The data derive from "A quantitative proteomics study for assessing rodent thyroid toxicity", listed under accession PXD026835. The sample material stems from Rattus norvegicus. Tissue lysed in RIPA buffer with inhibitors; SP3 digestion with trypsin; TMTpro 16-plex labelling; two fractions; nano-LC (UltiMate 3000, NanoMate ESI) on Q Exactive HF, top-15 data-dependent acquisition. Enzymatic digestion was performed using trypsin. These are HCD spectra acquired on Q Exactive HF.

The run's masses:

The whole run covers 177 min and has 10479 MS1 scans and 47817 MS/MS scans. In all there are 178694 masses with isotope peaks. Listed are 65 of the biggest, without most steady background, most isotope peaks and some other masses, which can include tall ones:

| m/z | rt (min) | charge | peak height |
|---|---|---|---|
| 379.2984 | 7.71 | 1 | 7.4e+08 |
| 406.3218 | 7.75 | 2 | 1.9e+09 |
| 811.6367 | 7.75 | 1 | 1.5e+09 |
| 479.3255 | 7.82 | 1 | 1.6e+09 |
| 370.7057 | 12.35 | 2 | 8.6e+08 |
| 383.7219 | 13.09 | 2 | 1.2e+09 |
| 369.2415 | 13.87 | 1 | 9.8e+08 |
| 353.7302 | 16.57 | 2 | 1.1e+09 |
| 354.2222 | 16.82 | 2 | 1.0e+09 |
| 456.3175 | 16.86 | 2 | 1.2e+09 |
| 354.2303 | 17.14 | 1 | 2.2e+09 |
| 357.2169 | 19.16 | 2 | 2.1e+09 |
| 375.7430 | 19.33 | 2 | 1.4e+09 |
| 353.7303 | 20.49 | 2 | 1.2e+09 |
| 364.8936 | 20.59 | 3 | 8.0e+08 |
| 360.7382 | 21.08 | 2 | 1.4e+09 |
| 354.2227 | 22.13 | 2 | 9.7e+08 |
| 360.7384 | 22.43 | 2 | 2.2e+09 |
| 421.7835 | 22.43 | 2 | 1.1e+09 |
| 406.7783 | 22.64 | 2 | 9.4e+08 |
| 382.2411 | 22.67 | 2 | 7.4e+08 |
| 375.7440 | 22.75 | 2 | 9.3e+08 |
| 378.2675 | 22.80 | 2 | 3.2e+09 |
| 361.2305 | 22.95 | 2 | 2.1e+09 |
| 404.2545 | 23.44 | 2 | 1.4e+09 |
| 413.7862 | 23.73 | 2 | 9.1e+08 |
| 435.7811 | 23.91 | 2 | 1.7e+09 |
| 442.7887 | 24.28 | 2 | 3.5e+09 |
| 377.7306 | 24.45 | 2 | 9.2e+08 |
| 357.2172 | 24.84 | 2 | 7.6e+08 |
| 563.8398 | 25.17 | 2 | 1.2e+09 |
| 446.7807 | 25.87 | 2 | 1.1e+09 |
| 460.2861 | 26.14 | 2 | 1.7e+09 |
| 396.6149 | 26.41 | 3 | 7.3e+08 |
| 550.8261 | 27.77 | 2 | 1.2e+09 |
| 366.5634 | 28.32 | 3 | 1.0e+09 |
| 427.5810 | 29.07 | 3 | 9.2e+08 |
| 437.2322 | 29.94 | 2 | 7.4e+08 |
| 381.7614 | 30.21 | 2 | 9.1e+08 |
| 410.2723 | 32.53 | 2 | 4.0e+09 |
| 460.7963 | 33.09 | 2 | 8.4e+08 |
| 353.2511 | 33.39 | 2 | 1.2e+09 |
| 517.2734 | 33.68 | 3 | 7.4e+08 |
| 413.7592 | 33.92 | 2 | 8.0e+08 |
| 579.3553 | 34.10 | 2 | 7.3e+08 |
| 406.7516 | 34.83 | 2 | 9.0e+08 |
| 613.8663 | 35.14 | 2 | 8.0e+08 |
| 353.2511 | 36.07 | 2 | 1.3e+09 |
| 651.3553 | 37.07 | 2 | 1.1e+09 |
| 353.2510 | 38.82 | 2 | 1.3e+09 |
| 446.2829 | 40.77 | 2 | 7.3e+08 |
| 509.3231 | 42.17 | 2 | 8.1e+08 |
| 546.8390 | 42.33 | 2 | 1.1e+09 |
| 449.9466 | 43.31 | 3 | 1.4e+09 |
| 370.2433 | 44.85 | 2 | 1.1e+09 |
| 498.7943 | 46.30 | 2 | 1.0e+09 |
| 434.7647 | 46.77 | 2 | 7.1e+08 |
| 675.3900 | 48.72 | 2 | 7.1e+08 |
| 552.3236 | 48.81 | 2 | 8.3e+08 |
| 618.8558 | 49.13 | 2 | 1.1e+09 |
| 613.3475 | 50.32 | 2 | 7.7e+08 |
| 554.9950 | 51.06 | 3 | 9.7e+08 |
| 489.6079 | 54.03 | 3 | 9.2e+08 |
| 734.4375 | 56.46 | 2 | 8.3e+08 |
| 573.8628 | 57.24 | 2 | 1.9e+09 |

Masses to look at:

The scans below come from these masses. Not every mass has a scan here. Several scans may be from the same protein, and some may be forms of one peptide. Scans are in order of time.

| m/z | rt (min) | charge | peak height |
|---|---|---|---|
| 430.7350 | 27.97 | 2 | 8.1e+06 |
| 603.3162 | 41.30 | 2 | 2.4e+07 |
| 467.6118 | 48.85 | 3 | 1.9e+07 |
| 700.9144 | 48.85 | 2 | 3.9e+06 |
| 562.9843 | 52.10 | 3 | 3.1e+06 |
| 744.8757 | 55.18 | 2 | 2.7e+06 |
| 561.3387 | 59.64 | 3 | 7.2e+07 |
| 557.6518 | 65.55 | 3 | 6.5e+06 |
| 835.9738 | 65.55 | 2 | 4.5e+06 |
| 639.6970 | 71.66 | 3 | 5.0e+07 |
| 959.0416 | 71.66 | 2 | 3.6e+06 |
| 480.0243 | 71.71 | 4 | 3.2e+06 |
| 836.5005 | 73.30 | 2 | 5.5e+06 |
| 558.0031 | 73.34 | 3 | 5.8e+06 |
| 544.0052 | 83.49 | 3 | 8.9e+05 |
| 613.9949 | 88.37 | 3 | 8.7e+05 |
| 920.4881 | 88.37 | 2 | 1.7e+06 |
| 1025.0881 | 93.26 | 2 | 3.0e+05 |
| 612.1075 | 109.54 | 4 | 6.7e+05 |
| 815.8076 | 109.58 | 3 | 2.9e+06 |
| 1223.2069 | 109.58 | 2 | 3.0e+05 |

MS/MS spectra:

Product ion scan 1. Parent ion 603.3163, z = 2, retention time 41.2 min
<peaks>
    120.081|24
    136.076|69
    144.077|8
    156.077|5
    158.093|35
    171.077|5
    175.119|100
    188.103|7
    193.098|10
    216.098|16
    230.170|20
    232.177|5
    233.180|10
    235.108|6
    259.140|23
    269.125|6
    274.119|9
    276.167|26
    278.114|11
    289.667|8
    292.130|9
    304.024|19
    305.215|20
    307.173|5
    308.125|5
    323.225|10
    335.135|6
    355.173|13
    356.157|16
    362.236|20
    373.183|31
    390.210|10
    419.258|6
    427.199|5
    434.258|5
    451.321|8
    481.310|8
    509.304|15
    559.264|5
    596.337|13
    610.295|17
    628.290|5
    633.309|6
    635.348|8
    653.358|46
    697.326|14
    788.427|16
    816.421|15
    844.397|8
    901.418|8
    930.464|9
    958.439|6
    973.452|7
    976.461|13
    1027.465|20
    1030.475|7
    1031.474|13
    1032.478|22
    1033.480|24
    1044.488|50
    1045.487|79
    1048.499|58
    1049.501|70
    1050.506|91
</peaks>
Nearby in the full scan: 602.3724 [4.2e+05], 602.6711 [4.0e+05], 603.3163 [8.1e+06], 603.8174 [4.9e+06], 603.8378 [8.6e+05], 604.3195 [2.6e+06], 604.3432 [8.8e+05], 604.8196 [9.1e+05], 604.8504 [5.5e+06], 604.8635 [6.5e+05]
Ion assignments: 175.119 y1 +R | 276.167 y2 +T | 390.210 y3 +N | 610.295 y5 +GY | 697.326 y6 +S | 844.397 y7 +F | 362.236 b1 +[TMTpro]-G | 509.304 b2 +F | 596.337 b3 +S | 653.358 b4 +G | 816.421 b5 +Y | 930.464 b6 +N | 158.093 y1-NH3 | 259.140 y2-NH3 | 373.183 y3-NH3 | 635.348 b4-H2O | 481.310 a2 | 788.427 a5 | 274.119 internal-FSG-H2O | 292.130 internal-FSG | 308.125 internal-SGY | 335.135 internal-GYN | 120.081 imm. F | 136.076 imm. Y | 305.215 tag ion
Best match: [TMTpro]-GFSGYNTR
Match confidence: secure, 99%
Protein: Isoamyl acetate-hydrolyzing esterase 1 homolog (Iah1, Q711G3)

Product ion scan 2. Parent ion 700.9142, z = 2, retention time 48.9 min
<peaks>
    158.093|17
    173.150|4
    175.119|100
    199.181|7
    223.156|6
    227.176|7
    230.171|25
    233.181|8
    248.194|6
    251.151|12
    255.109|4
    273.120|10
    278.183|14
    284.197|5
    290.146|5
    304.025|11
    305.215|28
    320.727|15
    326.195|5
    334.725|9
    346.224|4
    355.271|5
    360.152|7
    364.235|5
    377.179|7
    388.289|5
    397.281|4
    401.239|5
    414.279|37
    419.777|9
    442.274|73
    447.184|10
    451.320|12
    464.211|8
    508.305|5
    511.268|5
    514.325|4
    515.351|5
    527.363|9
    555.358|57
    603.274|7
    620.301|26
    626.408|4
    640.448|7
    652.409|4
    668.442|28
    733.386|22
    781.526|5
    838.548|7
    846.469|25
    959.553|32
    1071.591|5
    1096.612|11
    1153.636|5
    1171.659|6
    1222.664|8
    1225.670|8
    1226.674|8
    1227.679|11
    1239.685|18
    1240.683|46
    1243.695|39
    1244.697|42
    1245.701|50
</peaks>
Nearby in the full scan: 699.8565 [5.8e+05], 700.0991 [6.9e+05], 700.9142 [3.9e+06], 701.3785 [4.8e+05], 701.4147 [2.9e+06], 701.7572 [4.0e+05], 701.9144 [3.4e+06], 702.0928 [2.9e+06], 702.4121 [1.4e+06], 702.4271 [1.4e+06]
Ion assignments: 175.119 y1 +R | 290.146 y2 +D | 377.179 y3 +S | 464.211 y4 +S | 620.301 y6 +GV | 733.386 y7 +I | 846.469 y8 +I | 959.553 y9 +L | 442.274 b1 +[TMTpro]-H | 555.358 b2 +L | 668.442 b3 +I | 781.526 b4 +I | 838.548 b5 +G | 419.777 b5^2 | 158.093 y1-NH3 | 273.120 y2-NH3 | 360.152 y3-NH3 | 447.184 y4-NH3 | 603.274 y6-NH3 | 414.279 a1 | 527.363 a2 | 640.448 a3 | 199.181 internal-LI-CO | 227.176 internal-LI | 284.197 internal-IIG | 397.281 internal-LIIG | 305.215 tag ion
Best match: [TMTpro]-HLIIGVSSDR
Match confidence: secure, 99%
Protein: ATP synthase F(1) complex subunit gamma, mitochondrial (Atp5f1c, P35435)

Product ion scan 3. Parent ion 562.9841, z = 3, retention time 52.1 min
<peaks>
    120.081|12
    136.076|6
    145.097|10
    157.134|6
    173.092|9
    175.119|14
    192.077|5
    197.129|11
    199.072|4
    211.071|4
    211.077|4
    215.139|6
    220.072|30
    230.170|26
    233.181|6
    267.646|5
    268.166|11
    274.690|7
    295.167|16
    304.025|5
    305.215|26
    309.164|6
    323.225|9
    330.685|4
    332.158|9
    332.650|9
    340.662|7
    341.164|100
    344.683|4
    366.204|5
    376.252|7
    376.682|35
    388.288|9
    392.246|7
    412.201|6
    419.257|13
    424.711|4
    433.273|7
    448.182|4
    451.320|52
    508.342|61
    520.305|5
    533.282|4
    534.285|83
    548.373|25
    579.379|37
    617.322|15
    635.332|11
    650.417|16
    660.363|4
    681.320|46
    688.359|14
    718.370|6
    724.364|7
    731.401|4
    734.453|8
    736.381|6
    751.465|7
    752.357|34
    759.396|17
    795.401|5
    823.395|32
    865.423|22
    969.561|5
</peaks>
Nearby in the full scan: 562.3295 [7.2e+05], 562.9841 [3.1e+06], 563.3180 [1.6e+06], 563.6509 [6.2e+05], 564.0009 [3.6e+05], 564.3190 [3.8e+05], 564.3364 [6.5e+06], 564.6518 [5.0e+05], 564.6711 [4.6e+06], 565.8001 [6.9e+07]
Ion assignments: 451.320 y1 +K[TMTpro] | 508.342 y2 +G | 579.379 y3 +A | 650.417 y4 +A | 751.465 y5 +T | 419.257 b1 +[TMTpro]-N | 534.285 b2 +D | 681.320 b3 +M[Oxidation] | 752.357 b4 +A | 823.395 b5 +A | 617.322 b3-CH4SO | 688.359 b4-CH4SO | 759.396 b5-CH4SO | 724.364 a4 | 795.401 a5 | 305.215 tag ion
Best match: [TMTpro]-NDM[Oxidation]AALTAAGK[TMTpro]
Match confidence: secure, 99%
Protein: ATP synthase F(1) complex subunit gamma, mitochondrial (Atp5f1c, P35435)

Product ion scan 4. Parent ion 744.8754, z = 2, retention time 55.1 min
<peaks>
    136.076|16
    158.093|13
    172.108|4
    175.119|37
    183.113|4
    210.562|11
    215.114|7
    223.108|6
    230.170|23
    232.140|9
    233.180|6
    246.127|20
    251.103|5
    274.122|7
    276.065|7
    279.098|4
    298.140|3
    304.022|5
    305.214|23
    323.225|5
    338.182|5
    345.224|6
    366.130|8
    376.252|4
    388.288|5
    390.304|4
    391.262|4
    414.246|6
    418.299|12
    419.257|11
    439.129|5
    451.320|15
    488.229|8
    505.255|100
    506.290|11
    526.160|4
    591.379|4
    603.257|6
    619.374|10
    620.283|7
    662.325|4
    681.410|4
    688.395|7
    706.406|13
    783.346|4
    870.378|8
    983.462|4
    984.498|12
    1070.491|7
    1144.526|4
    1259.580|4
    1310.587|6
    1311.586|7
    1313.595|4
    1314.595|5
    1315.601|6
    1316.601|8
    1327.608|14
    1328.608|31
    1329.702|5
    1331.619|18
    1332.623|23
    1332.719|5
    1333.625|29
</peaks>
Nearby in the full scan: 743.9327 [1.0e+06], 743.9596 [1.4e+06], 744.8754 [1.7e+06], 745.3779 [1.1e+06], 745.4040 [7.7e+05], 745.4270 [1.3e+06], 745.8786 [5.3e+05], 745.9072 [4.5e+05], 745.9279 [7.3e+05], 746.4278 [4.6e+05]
Ion assignments: 175.119 y1 +R | 232.140 y2 +G | 345.224 y3 +I | 505.255 y4 +C[Carbamidomethyl] | 620.283 y5 +D | 783.346 y6 +Y | 870.378 y7 +S | 983.462 y8 +L | 1070.491 y9 +S | 419.257 b1 +[TMTpro]-N | 506.290 b2 +S | 619.374 b3 +L | 706.406 b4 +S | 984.498 b6 +YD | 1144.526 b7 +C[Carbamidomethyl] | 158.093 y1-NH3 | 215.114 y2-NH3 | 488.229 y4-NH3 | 603.257 y5-NH3 | 688.395 b4-H2O | 391.262 a1 | 591.379 a3 | 223.108 internal-SY-CO | 246.127 internal-C[Carbamidomethyl]I-CO | 251.103 internal-SY | 274.122 internal-C[Carbamidomethyl]I | 276.065 internal-DC[Carbamidomethyl] | 279.098 internal-YD | 366.130 internal-SYD | 439.129 internal-YDC[Carbamidomethyl] | 526.160 internal-SYDC[Carbamidomethyl] | 136.076 imm. Y | 305.214 tag ion
Best match: [TMTpro]-NSLSYDC[Carbamidomethyl]IGR
Match confidence: secure, 99%
Protein: Hydroxymethylglutaryl-CoA synthase, cytoplasmic (Hmgcs1, P17425)

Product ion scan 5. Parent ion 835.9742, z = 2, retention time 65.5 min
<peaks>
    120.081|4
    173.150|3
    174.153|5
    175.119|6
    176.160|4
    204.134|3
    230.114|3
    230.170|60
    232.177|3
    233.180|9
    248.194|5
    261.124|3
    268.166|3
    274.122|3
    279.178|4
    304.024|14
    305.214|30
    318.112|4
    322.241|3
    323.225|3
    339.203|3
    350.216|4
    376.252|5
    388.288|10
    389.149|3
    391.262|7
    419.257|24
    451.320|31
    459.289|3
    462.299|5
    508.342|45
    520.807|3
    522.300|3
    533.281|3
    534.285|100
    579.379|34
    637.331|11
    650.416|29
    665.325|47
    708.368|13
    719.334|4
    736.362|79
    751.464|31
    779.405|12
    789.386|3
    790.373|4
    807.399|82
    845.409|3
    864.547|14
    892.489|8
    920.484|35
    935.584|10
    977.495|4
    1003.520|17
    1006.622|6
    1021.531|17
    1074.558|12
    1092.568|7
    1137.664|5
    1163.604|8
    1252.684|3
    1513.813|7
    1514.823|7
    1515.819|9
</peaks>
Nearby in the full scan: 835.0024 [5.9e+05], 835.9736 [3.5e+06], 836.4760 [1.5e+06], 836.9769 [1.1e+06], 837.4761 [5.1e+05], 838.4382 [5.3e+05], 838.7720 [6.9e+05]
Against scan 3, this peptide measures about 16.00 Da lighter. Shared peaks include scan 3's b1, b2, y1, y2, y3, y4 and y5. Moved by the same mass: that scan's b3 to 665.325, b4 to 736.362, b5 to 807.399.
Ion assignments: 451.320 y1 +K[TMTpro] | 508.342 y2 +G | 579.379 y3 +A | 650.416 y4 +A | 751.464 y5 +T | 864.547 y6 +L | 935.584 y7 +A | 1006.622 y8 +A | 1137.664 y9 +M | 1252.684 y10 +D | 419.257 b1 +[TMTpro]-N | 534.285 b2 +D | 665.325 b3 +M | 736.362 b4 +A | 807.399 b5 +A | 920.484 b6 +L | 1021.531 b7 +T | 1092.568 b8 +A | 1163.604 b9 +A | 459.289 y7-H2O^2 | 719.334 b4-NH3 | 789.386 b5-H2O | 790.373 b5-NH3 | 1003.520 b7-H2O | 1074.558 b8-H2O | 391.262 a1 | 637.331 a3 | 708.368 a4 | 779.405 a5 | 892.489 a6 | 274.122 internal-MAA | 318.112 internal-DMA | 389.149 internal-DMAA | 305.214 tag ion
Best match: [TMTpro]-NDMAALTAAGK[TMTpro]
Match confidence: secure, 99%
Protein: ATP synthase F(1) complex subunit gamma, mitochondrial (Atp5f1c, P35435)

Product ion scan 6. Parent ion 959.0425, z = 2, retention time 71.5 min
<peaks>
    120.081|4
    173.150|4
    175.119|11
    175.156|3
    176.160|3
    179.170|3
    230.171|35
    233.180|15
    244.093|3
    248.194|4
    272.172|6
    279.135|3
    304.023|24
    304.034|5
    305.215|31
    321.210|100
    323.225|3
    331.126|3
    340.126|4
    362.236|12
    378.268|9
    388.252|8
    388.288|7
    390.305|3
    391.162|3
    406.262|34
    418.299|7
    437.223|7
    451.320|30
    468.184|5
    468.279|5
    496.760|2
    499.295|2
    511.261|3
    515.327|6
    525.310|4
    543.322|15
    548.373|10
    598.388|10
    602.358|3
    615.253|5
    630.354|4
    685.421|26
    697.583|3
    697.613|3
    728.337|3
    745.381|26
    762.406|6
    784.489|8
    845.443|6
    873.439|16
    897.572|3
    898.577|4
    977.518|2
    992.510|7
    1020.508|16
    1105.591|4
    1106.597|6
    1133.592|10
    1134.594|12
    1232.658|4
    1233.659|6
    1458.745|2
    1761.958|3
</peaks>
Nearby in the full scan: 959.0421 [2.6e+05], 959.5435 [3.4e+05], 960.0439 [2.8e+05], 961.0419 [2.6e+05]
Ion assignments: 451.320 y1 +K[TMTpro] | 598.388 y2 +F | 685.421 y3 +S | 784.489 y4 +V | 897.572 y5 +L | 406.262 b1 +[TMTpro]-T | 543.322 b2 +H | 630.354 b3 +S | 745.381 b4 +D | 873.439 b5 +Q | 437.223 b5^2 | 1020.508 b6 +F | 1133.592 b7 +L | 1232.658 b8 +V | 525.310 b2-H2O | 378.268 a1 | 515.327 a2 | 602.358 a3 | 845.443 a5 | 992.510 a6 | 1105.591 a7 | 331.126 internal-SDQ | 340.126 internal-HSD | 391.162 internal-DQF | 468.184 internal-HSDQ | 120.081 imm. F | 305.215 tag ion | 898.577 y5 isotope | 1134.594 b7 isotope | 1233.659 b8 isotope
Best match: [TMTpro]-THSDQFLVSFK[TMTpro]
Match confidence: secure, 99%
Protein: ATP synthase F(1) complex subunit gamma, mitochondrial (Atp5f1c, P35435)

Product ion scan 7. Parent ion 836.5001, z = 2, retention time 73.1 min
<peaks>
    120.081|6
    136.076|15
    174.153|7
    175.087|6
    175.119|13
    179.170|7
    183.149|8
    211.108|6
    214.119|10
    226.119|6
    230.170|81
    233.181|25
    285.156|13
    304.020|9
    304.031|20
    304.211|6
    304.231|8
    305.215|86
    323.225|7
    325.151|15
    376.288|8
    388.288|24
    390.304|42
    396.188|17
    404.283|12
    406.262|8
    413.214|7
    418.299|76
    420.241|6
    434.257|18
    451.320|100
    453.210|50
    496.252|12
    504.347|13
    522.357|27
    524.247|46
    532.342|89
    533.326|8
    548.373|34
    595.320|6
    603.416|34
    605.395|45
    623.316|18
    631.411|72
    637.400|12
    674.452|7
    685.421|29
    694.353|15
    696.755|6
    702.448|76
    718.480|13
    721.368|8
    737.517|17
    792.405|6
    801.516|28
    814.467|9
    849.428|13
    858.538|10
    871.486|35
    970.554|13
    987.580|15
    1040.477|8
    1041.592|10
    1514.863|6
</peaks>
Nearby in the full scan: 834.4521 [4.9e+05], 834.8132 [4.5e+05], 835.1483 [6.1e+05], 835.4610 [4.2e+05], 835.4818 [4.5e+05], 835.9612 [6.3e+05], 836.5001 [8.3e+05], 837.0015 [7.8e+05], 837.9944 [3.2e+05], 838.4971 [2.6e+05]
Ion assignments: 451.320 y1 +K[TMTpro] | 522.357 y2 +A | 685.421 y3 +Y | 814.467 y4 +E | 871.486 y5 +G | 970.554 y6 +V | 1041.592 y7 +A | 418.299 b1 +[TMTpro]-L | 532.342 b2 +N | 631.411 b3 +V | 702.448 b4 +A | 801.516 b5 +V | 858.538 b6 +G | 987.580 b7 +E | 390.304 a1 | 504.347 a2 | 603.416 a3 | 674.452 a4 | 214.119 internal-NV | 285.156 internal-NVA | 136.076 imm. Y | 305.215 tag ion
Best match: [TMTpro]-LNVAVGEYAK[TMTpro]
Match confidence: secure, 99%
Protein: Isoamyl acetate-hydrolyzing esterase 1 homolog (Iah1, Q711G3)

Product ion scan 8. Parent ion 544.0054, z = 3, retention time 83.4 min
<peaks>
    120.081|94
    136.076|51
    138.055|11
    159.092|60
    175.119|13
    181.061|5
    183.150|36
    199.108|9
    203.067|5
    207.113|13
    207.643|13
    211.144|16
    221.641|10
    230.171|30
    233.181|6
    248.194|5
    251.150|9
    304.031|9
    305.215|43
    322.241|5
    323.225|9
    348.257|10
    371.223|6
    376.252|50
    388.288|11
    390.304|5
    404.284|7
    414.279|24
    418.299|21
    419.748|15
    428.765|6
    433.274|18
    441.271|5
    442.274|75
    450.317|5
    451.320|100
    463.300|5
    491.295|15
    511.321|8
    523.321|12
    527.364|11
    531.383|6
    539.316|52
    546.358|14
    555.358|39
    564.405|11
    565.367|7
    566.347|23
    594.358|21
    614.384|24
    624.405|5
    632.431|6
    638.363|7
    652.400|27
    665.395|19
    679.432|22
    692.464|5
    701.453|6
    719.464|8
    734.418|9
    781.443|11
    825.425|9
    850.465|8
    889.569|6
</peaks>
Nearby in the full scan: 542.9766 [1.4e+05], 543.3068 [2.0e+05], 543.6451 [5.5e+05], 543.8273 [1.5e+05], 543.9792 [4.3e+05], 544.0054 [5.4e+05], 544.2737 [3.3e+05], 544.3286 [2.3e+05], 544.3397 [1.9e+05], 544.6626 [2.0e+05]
Ion assignments: 451.320 y1 +K[TMTpro] | 566.347 y2 +D | 679.432 y3 +L | 889.569 y5 +PL | 442.274 b1 +[TMTpro]-H | 221.641 b1^2 | 555.358 b2 +L | 371.223 b3^2 +W | 419.748 b4^2 +P | 414.279 a1 | 527.364 a2 | 159.092 imm. W | 305.215 tag ion
Best match: [TMTpro]-HLWPLLDK[TMTpro]
Match confidence: secure, 99%
Protein: Isoamyl acetate-hydrolyzing esterase 1 homolog (Iah1, Q711G3)

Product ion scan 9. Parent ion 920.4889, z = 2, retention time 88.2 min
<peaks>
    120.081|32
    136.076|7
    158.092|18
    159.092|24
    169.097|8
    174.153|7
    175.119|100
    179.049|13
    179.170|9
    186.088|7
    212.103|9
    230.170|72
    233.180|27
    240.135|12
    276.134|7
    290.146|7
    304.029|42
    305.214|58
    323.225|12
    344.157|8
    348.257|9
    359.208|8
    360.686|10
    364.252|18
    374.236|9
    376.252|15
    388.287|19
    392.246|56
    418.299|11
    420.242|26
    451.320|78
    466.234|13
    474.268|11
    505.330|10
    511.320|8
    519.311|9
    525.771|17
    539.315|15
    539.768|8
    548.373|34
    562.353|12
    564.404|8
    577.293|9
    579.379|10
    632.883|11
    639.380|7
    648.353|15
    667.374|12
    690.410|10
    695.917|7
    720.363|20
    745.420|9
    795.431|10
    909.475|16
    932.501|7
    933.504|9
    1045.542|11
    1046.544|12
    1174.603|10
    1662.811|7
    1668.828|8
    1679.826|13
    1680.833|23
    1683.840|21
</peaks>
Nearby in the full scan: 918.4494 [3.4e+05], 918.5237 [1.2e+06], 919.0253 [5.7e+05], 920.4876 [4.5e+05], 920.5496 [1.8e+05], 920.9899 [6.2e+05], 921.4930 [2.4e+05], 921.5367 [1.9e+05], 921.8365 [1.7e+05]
Ion assignments: 175.119 y1 +R | 290.146 y2 +D | 474.268 y4 +LA | 745.420 y7 +GTL | 1045.542 y10 +GGW | 392.246 b1 +[TMTpro]-S | 539.315 b2 +F | 667.374 b3 +Q | 795.431 b4 +Q | 909.475 b6 +GG | 158.092 y1-NH3 | 344.157 y3-NH3 | 364.252 a1 | 511.320 a2 | 639.380 a3 | 120.081 imm. F | 159.092 imm. W | 305.214 tag ion | 1046.544 y10 isotope
Best match: [TMTpro]-SFQQGGWGTLLADR
Match confidence: secure, 99%
Protein: Isoamyl acetate-hydrolyzing esterase 1 homolog (Iah1, Q711G3)

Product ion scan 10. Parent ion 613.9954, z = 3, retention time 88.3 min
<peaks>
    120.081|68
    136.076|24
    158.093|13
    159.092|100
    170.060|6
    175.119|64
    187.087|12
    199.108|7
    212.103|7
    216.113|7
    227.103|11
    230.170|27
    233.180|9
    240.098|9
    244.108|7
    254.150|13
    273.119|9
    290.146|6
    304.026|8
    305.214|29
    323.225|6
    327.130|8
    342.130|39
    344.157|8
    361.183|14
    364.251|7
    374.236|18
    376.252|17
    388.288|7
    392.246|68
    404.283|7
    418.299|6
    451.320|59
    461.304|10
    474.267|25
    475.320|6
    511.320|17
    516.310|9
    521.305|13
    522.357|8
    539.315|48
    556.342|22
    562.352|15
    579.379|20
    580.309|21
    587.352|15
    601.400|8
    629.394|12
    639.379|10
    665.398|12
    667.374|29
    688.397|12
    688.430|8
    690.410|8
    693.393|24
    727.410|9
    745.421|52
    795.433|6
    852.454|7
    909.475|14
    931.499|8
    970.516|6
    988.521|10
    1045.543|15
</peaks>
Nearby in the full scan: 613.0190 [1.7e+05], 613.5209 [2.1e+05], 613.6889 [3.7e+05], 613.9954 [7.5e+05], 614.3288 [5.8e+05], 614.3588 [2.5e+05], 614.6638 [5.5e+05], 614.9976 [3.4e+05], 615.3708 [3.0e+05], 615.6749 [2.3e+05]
The same neutral mass as scan 9, in a different charge state and at about the same time. Recurring here: that scan's b3, b4, b6, y1, y2, y4, y7 and y10.
Ion assignments: 175.119 y1 +R | 290.146 y2 +D | 361.183 y3 +A | 474.267 y4 +L | 587.352 y5 +L | 688.397 y6 +T | 745.421 y7 +G | 931.499 y8 +W | 988.521 y9 +G | 1045.543 y10 +G | 392.246 b1 +[TMTpro]-S | 539.315 b2 +F | 667.374 b3 +Q | 795.433 b4 +Q | 852.454 b5 +G | 909.475 b6 +G | 158.093 y1-NH3 | 273.119 y2-NH3 | 344.157 y3-NH3 | 727.410 y7-H2O | 970.516 y9-H2O | 521.305 b2-H2O | 364.251 a1 | 511.320 a2 | 639.379 a3 | 216.113 internal-GW-CO | 244.108 internal-GW | 120.081 imm. F | 159.092 imm. W | 305.214 tag ion
Best match: [TMTpro]-SFQQGGWGTLLADR
Match confidence: secure, 99%
Protein: Isoamyl acetate-hydrolyzing esterase 1 homolog (Iah1, Q711G3)

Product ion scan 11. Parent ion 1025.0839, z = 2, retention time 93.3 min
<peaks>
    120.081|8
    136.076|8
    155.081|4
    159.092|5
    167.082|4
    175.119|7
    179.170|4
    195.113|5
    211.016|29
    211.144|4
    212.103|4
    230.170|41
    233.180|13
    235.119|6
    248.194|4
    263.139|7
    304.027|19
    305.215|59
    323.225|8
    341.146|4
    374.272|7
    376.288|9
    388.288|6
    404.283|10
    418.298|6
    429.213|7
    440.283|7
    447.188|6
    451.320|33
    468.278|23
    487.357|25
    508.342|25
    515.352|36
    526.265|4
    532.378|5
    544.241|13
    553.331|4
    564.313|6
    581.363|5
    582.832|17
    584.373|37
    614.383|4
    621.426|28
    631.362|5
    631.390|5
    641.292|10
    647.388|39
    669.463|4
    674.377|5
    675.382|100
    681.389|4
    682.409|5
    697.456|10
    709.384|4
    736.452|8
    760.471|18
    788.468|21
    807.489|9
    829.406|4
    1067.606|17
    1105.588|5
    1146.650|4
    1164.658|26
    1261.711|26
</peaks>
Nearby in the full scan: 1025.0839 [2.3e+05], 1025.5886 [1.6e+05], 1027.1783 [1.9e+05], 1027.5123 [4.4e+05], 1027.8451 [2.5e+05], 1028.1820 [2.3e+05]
Ion assignments: no assignments
Best match: unknown

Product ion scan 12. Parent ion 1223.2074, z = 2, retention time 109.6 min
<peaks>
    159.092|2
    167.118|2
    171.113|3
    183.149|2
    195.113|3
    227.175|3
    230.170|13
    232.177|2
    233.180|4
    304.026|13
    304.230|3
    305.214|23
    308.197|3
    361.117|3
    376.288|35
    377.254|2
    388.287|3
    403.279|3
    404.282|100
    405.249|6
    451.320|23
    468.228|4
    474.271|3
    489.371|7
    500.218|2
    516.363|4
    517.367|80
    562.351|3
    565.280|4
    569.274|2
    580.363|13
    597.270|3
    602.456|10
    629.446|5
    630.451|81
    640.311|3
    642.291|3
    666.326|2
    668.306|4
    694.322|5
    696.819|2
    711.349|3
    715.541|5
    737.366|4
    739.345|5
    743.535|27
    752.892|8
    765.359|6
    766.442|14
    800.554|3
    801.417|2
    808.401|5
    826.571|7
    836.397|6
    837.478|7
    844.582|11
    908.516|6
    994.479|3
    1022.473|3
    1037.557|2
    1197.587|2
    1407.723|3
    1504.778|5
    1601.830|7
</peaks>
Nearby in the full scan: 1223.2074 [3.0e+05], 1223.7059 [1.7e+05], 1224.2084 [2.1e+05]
Ion assignments: 451.320 y1 +K[TMTpro] | 580.363 y2 +E | 766.442 y3 +W | 837.478 y4 +A | 908.516 y5 +A | 1037.557 y6 +E | 1197.587 y7 +C[Carbamidomethyl] | 1407.723 y9 +PL | 1504.778 y10 +P | 752.892 y10^2 | 1601.830 y11 +P | 801.417 y11^2 | 404.282 b1 +[TMTpro]-V | 517.367 b2 +I | 630.451 b3 +L | 743.535 b4 +I | 844.582 b5 +T | 562.351 y2-H2O | 826.571 b5-H2O | 376.288 a1 | 489.371 a2 | 602.456 a3 | 715.541 a4 | 167.118 internal-PP-CO | 195.113 internal-PP | 227.175 internal-IL | 308.197 internal-PPL | 361.117 internal-C[Carbamidomethyl]EA | 405.249 internal-PPPL | 468.228 internal-PPLC[Carbamidomethyl] | 500.218 internal-PLC[Carbamidomethyl]E | 565.280 internal-PPPLC[Carbamidomethyl] | 597.270 internal-PPLC[Carbamidomethyl]E | 642.291 internal-PLC[Carbamidomethyl]EAA | 668.306 internal-PPLC[Carbamidomethyl]EA | 694.322 internal-PPPLC[Carbamidomethyl]E | 159.092 imm. W | 305.214 tag ion
Best match: [TMTpro]-VILITPPPLC[Carbamidomethyl]EAAWEK[TMTpro]
Match confidence: secure, 99%
Protein: Isoamyl acetate-hydrolyzing esterase 1 homolog (Iah1, Q711G3)

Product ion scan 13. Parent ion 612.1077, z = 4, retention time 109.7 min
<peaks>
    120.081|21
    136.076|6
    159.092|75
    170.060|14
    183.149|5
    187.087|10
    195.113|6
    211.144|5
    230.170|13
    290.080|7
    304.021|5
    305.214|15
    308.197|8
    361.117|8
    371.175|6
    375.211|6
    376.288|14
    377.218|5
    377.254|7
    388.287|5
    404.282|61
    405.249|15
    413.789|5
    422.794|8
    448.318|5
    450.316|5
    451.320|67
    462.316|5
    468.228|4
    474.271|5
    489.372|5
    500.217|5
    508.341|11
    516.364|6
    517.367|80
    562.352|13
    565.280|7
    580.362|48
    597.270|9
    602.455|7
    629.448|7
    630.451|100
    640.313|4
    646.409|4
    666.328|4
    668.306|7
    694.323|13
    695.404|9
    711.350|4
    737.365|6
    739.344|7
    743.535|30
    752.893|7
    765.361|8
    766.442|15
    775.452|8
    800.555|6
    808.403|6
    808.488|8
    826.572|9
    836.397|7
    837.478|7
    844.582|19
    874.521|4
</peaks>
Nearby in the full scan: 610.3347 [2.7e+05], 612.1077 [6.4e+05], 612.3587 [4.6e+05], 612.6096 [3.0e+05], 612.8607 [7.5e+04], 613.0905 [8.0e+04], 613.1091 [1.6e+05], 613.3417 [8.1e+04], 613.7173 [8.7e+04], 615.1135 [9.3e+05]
The same neutral mass as scan 12, in a different charge state and at about the same time. Shared peaks include that scan's b3, b4, b5, y1, y2, y3, y4 and y10^2.
Ion assignments: 451.320 y1 +K[TMTpro] | 580.362 y2 +E | 766.442 y3 +W | 837.478 y4 +A | 752.893 y10^2 | 404.282 b1 +[TMTpro]-V | 517.367 b2 +I | 630.451 b3 +L | 743.535 b4 +I | 844.582 b5 +T | 562.352 y2-H2O | 375.211 y3-NH3^2 | 826.572 b5-H2O | 376.288 a1 | 489.372 a2 | 602.455 a3 | 183.149 internal-PL-CO | 195.113 internal-PP | 211.144 internal-PL | 290.080 internal-C[Carbamidomethyl]E | 308.197 internal-PPL | 361.117 internal-C[Carbamidomethyl]EA | 371.175 internal-PLC[Carbamidomethyl] | 405.249 internal-PPPL | 468.228 internal-PPLC[Carbamidomethyl] | 500.217 internal-PLC[Carbamidomethyl]E | 565.280 internal-PPPLC[Carbamidomethyl] | 597.270 internal-PPLC[Carbamidomethyl]E | 668.306 internal-PPLC[Carbamidomethyl]EA | 694.323 internal-PPPLC[Carbamidomethyl]E | 159.092 imm. W | 305.214 tag ion
Best match: [TMTpro]-VILITPPPLC[Carbamidomethyl]EAAWEK[TMTpro]
Match confidence: secure, 99%
Protein: Isoamyl acetate-hydrolyzing esterase 1 homolog (Iah1, Q711G3)

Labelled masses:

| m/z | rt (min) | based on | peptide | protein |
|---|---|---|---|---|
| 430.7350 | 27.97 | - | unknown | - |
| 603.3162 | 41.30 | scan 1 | [TMTpro]-GFSGYNTR | Iah1 |
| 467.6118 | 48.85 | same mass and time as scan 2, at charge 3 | [TMTpro]-HLIIGVSSDR | Atp5f1c |
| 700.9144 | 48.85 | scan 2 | [TMTpro]-HLIIGVSSDR | Atp5f1c |
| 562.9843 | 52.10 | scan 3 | [TMTpro]-NDM[Oxidation]AALTAAGK[TMTpro] | Atp5f1c |
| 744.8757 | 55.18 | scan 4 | [TMTpro]-NSLSYDC[Carbamidomethyl]IGR | Hmgcs1 |
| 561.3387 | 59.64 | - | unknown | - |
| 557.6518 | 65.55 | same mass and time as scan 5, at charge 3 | [TMTpro]-NDMAALTAAGK[TMTpro] | Atp5f1c |
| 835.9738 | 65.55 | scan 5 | [TMTpro]-NDMAALTAAGK[TMTpro] | Atp5f1c |
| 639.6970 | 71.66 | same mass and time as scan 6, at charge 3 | [TMTpro]-THSDQFLVSFK[TMTpro] | Atp5f1c |
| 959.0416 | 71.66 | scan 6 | [TMTpro]-THSDQFLVSFK[TMTpro] | Atp5f1c |
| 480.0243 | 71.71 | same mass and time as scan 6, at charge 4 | [TMTpro]-THSDQFLVSFK[TMTpro] | Atp5f1c |
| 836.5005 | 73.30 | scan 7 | [TMTpro]-LNVAVGEYAK[TMTpro] | Iah1 |
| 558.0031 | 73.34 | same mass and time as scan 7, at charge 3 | [TMTpro]-LNVAVGEYAK[TMTpro] | Iah1 |
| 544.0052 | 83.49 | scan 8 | [TMTpro]-HLWPLLDK[TMTpro] | Iah1 |
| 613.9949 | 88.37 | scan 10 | [TMTpro]-SFQQGGWGTLLADR | Iah1 |
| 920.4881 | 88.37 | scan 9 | [TMTpro]-SFQQGGWGTLLADR | Iah1 |
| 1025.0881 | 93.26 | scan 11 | unknown | - |
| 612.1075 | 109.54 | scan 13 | [TMTpro]-VILITPPPLC[Carbamidomethyl]EAAWEK[TMTpro] | Iah1 |
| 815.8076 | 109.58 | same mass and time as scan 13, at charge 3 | [TMTpro]-VILITPPPLC[Carbamidomethyl]EAAWEK[TMTpro] | Iah1 |
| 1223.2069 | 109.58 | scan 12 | [TMTpro]-VILITPPPLC[Carbamidomethyl]EAAWEK[TMTpro] | Iah1 |

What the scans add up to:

- Scans 1, 7, 8, 9, 10, 12 and 13: 5 peptides of Isoamyl acetate-hydrolyzing esterase 1 homolog (Iah1, Q711G3). These scans cover residues 29-42, 53-60, 128-143, 155-164 and 212-219 of its 249 residues.
- Scans 2, 3, 5 and 6: 3 peptides of ATP synthase F(1) complex subunit gamma, mitochondrial (Atp5f1c, P35435). These scans cover residues 66-75, 91-101 and 119-129 of its 273 residues.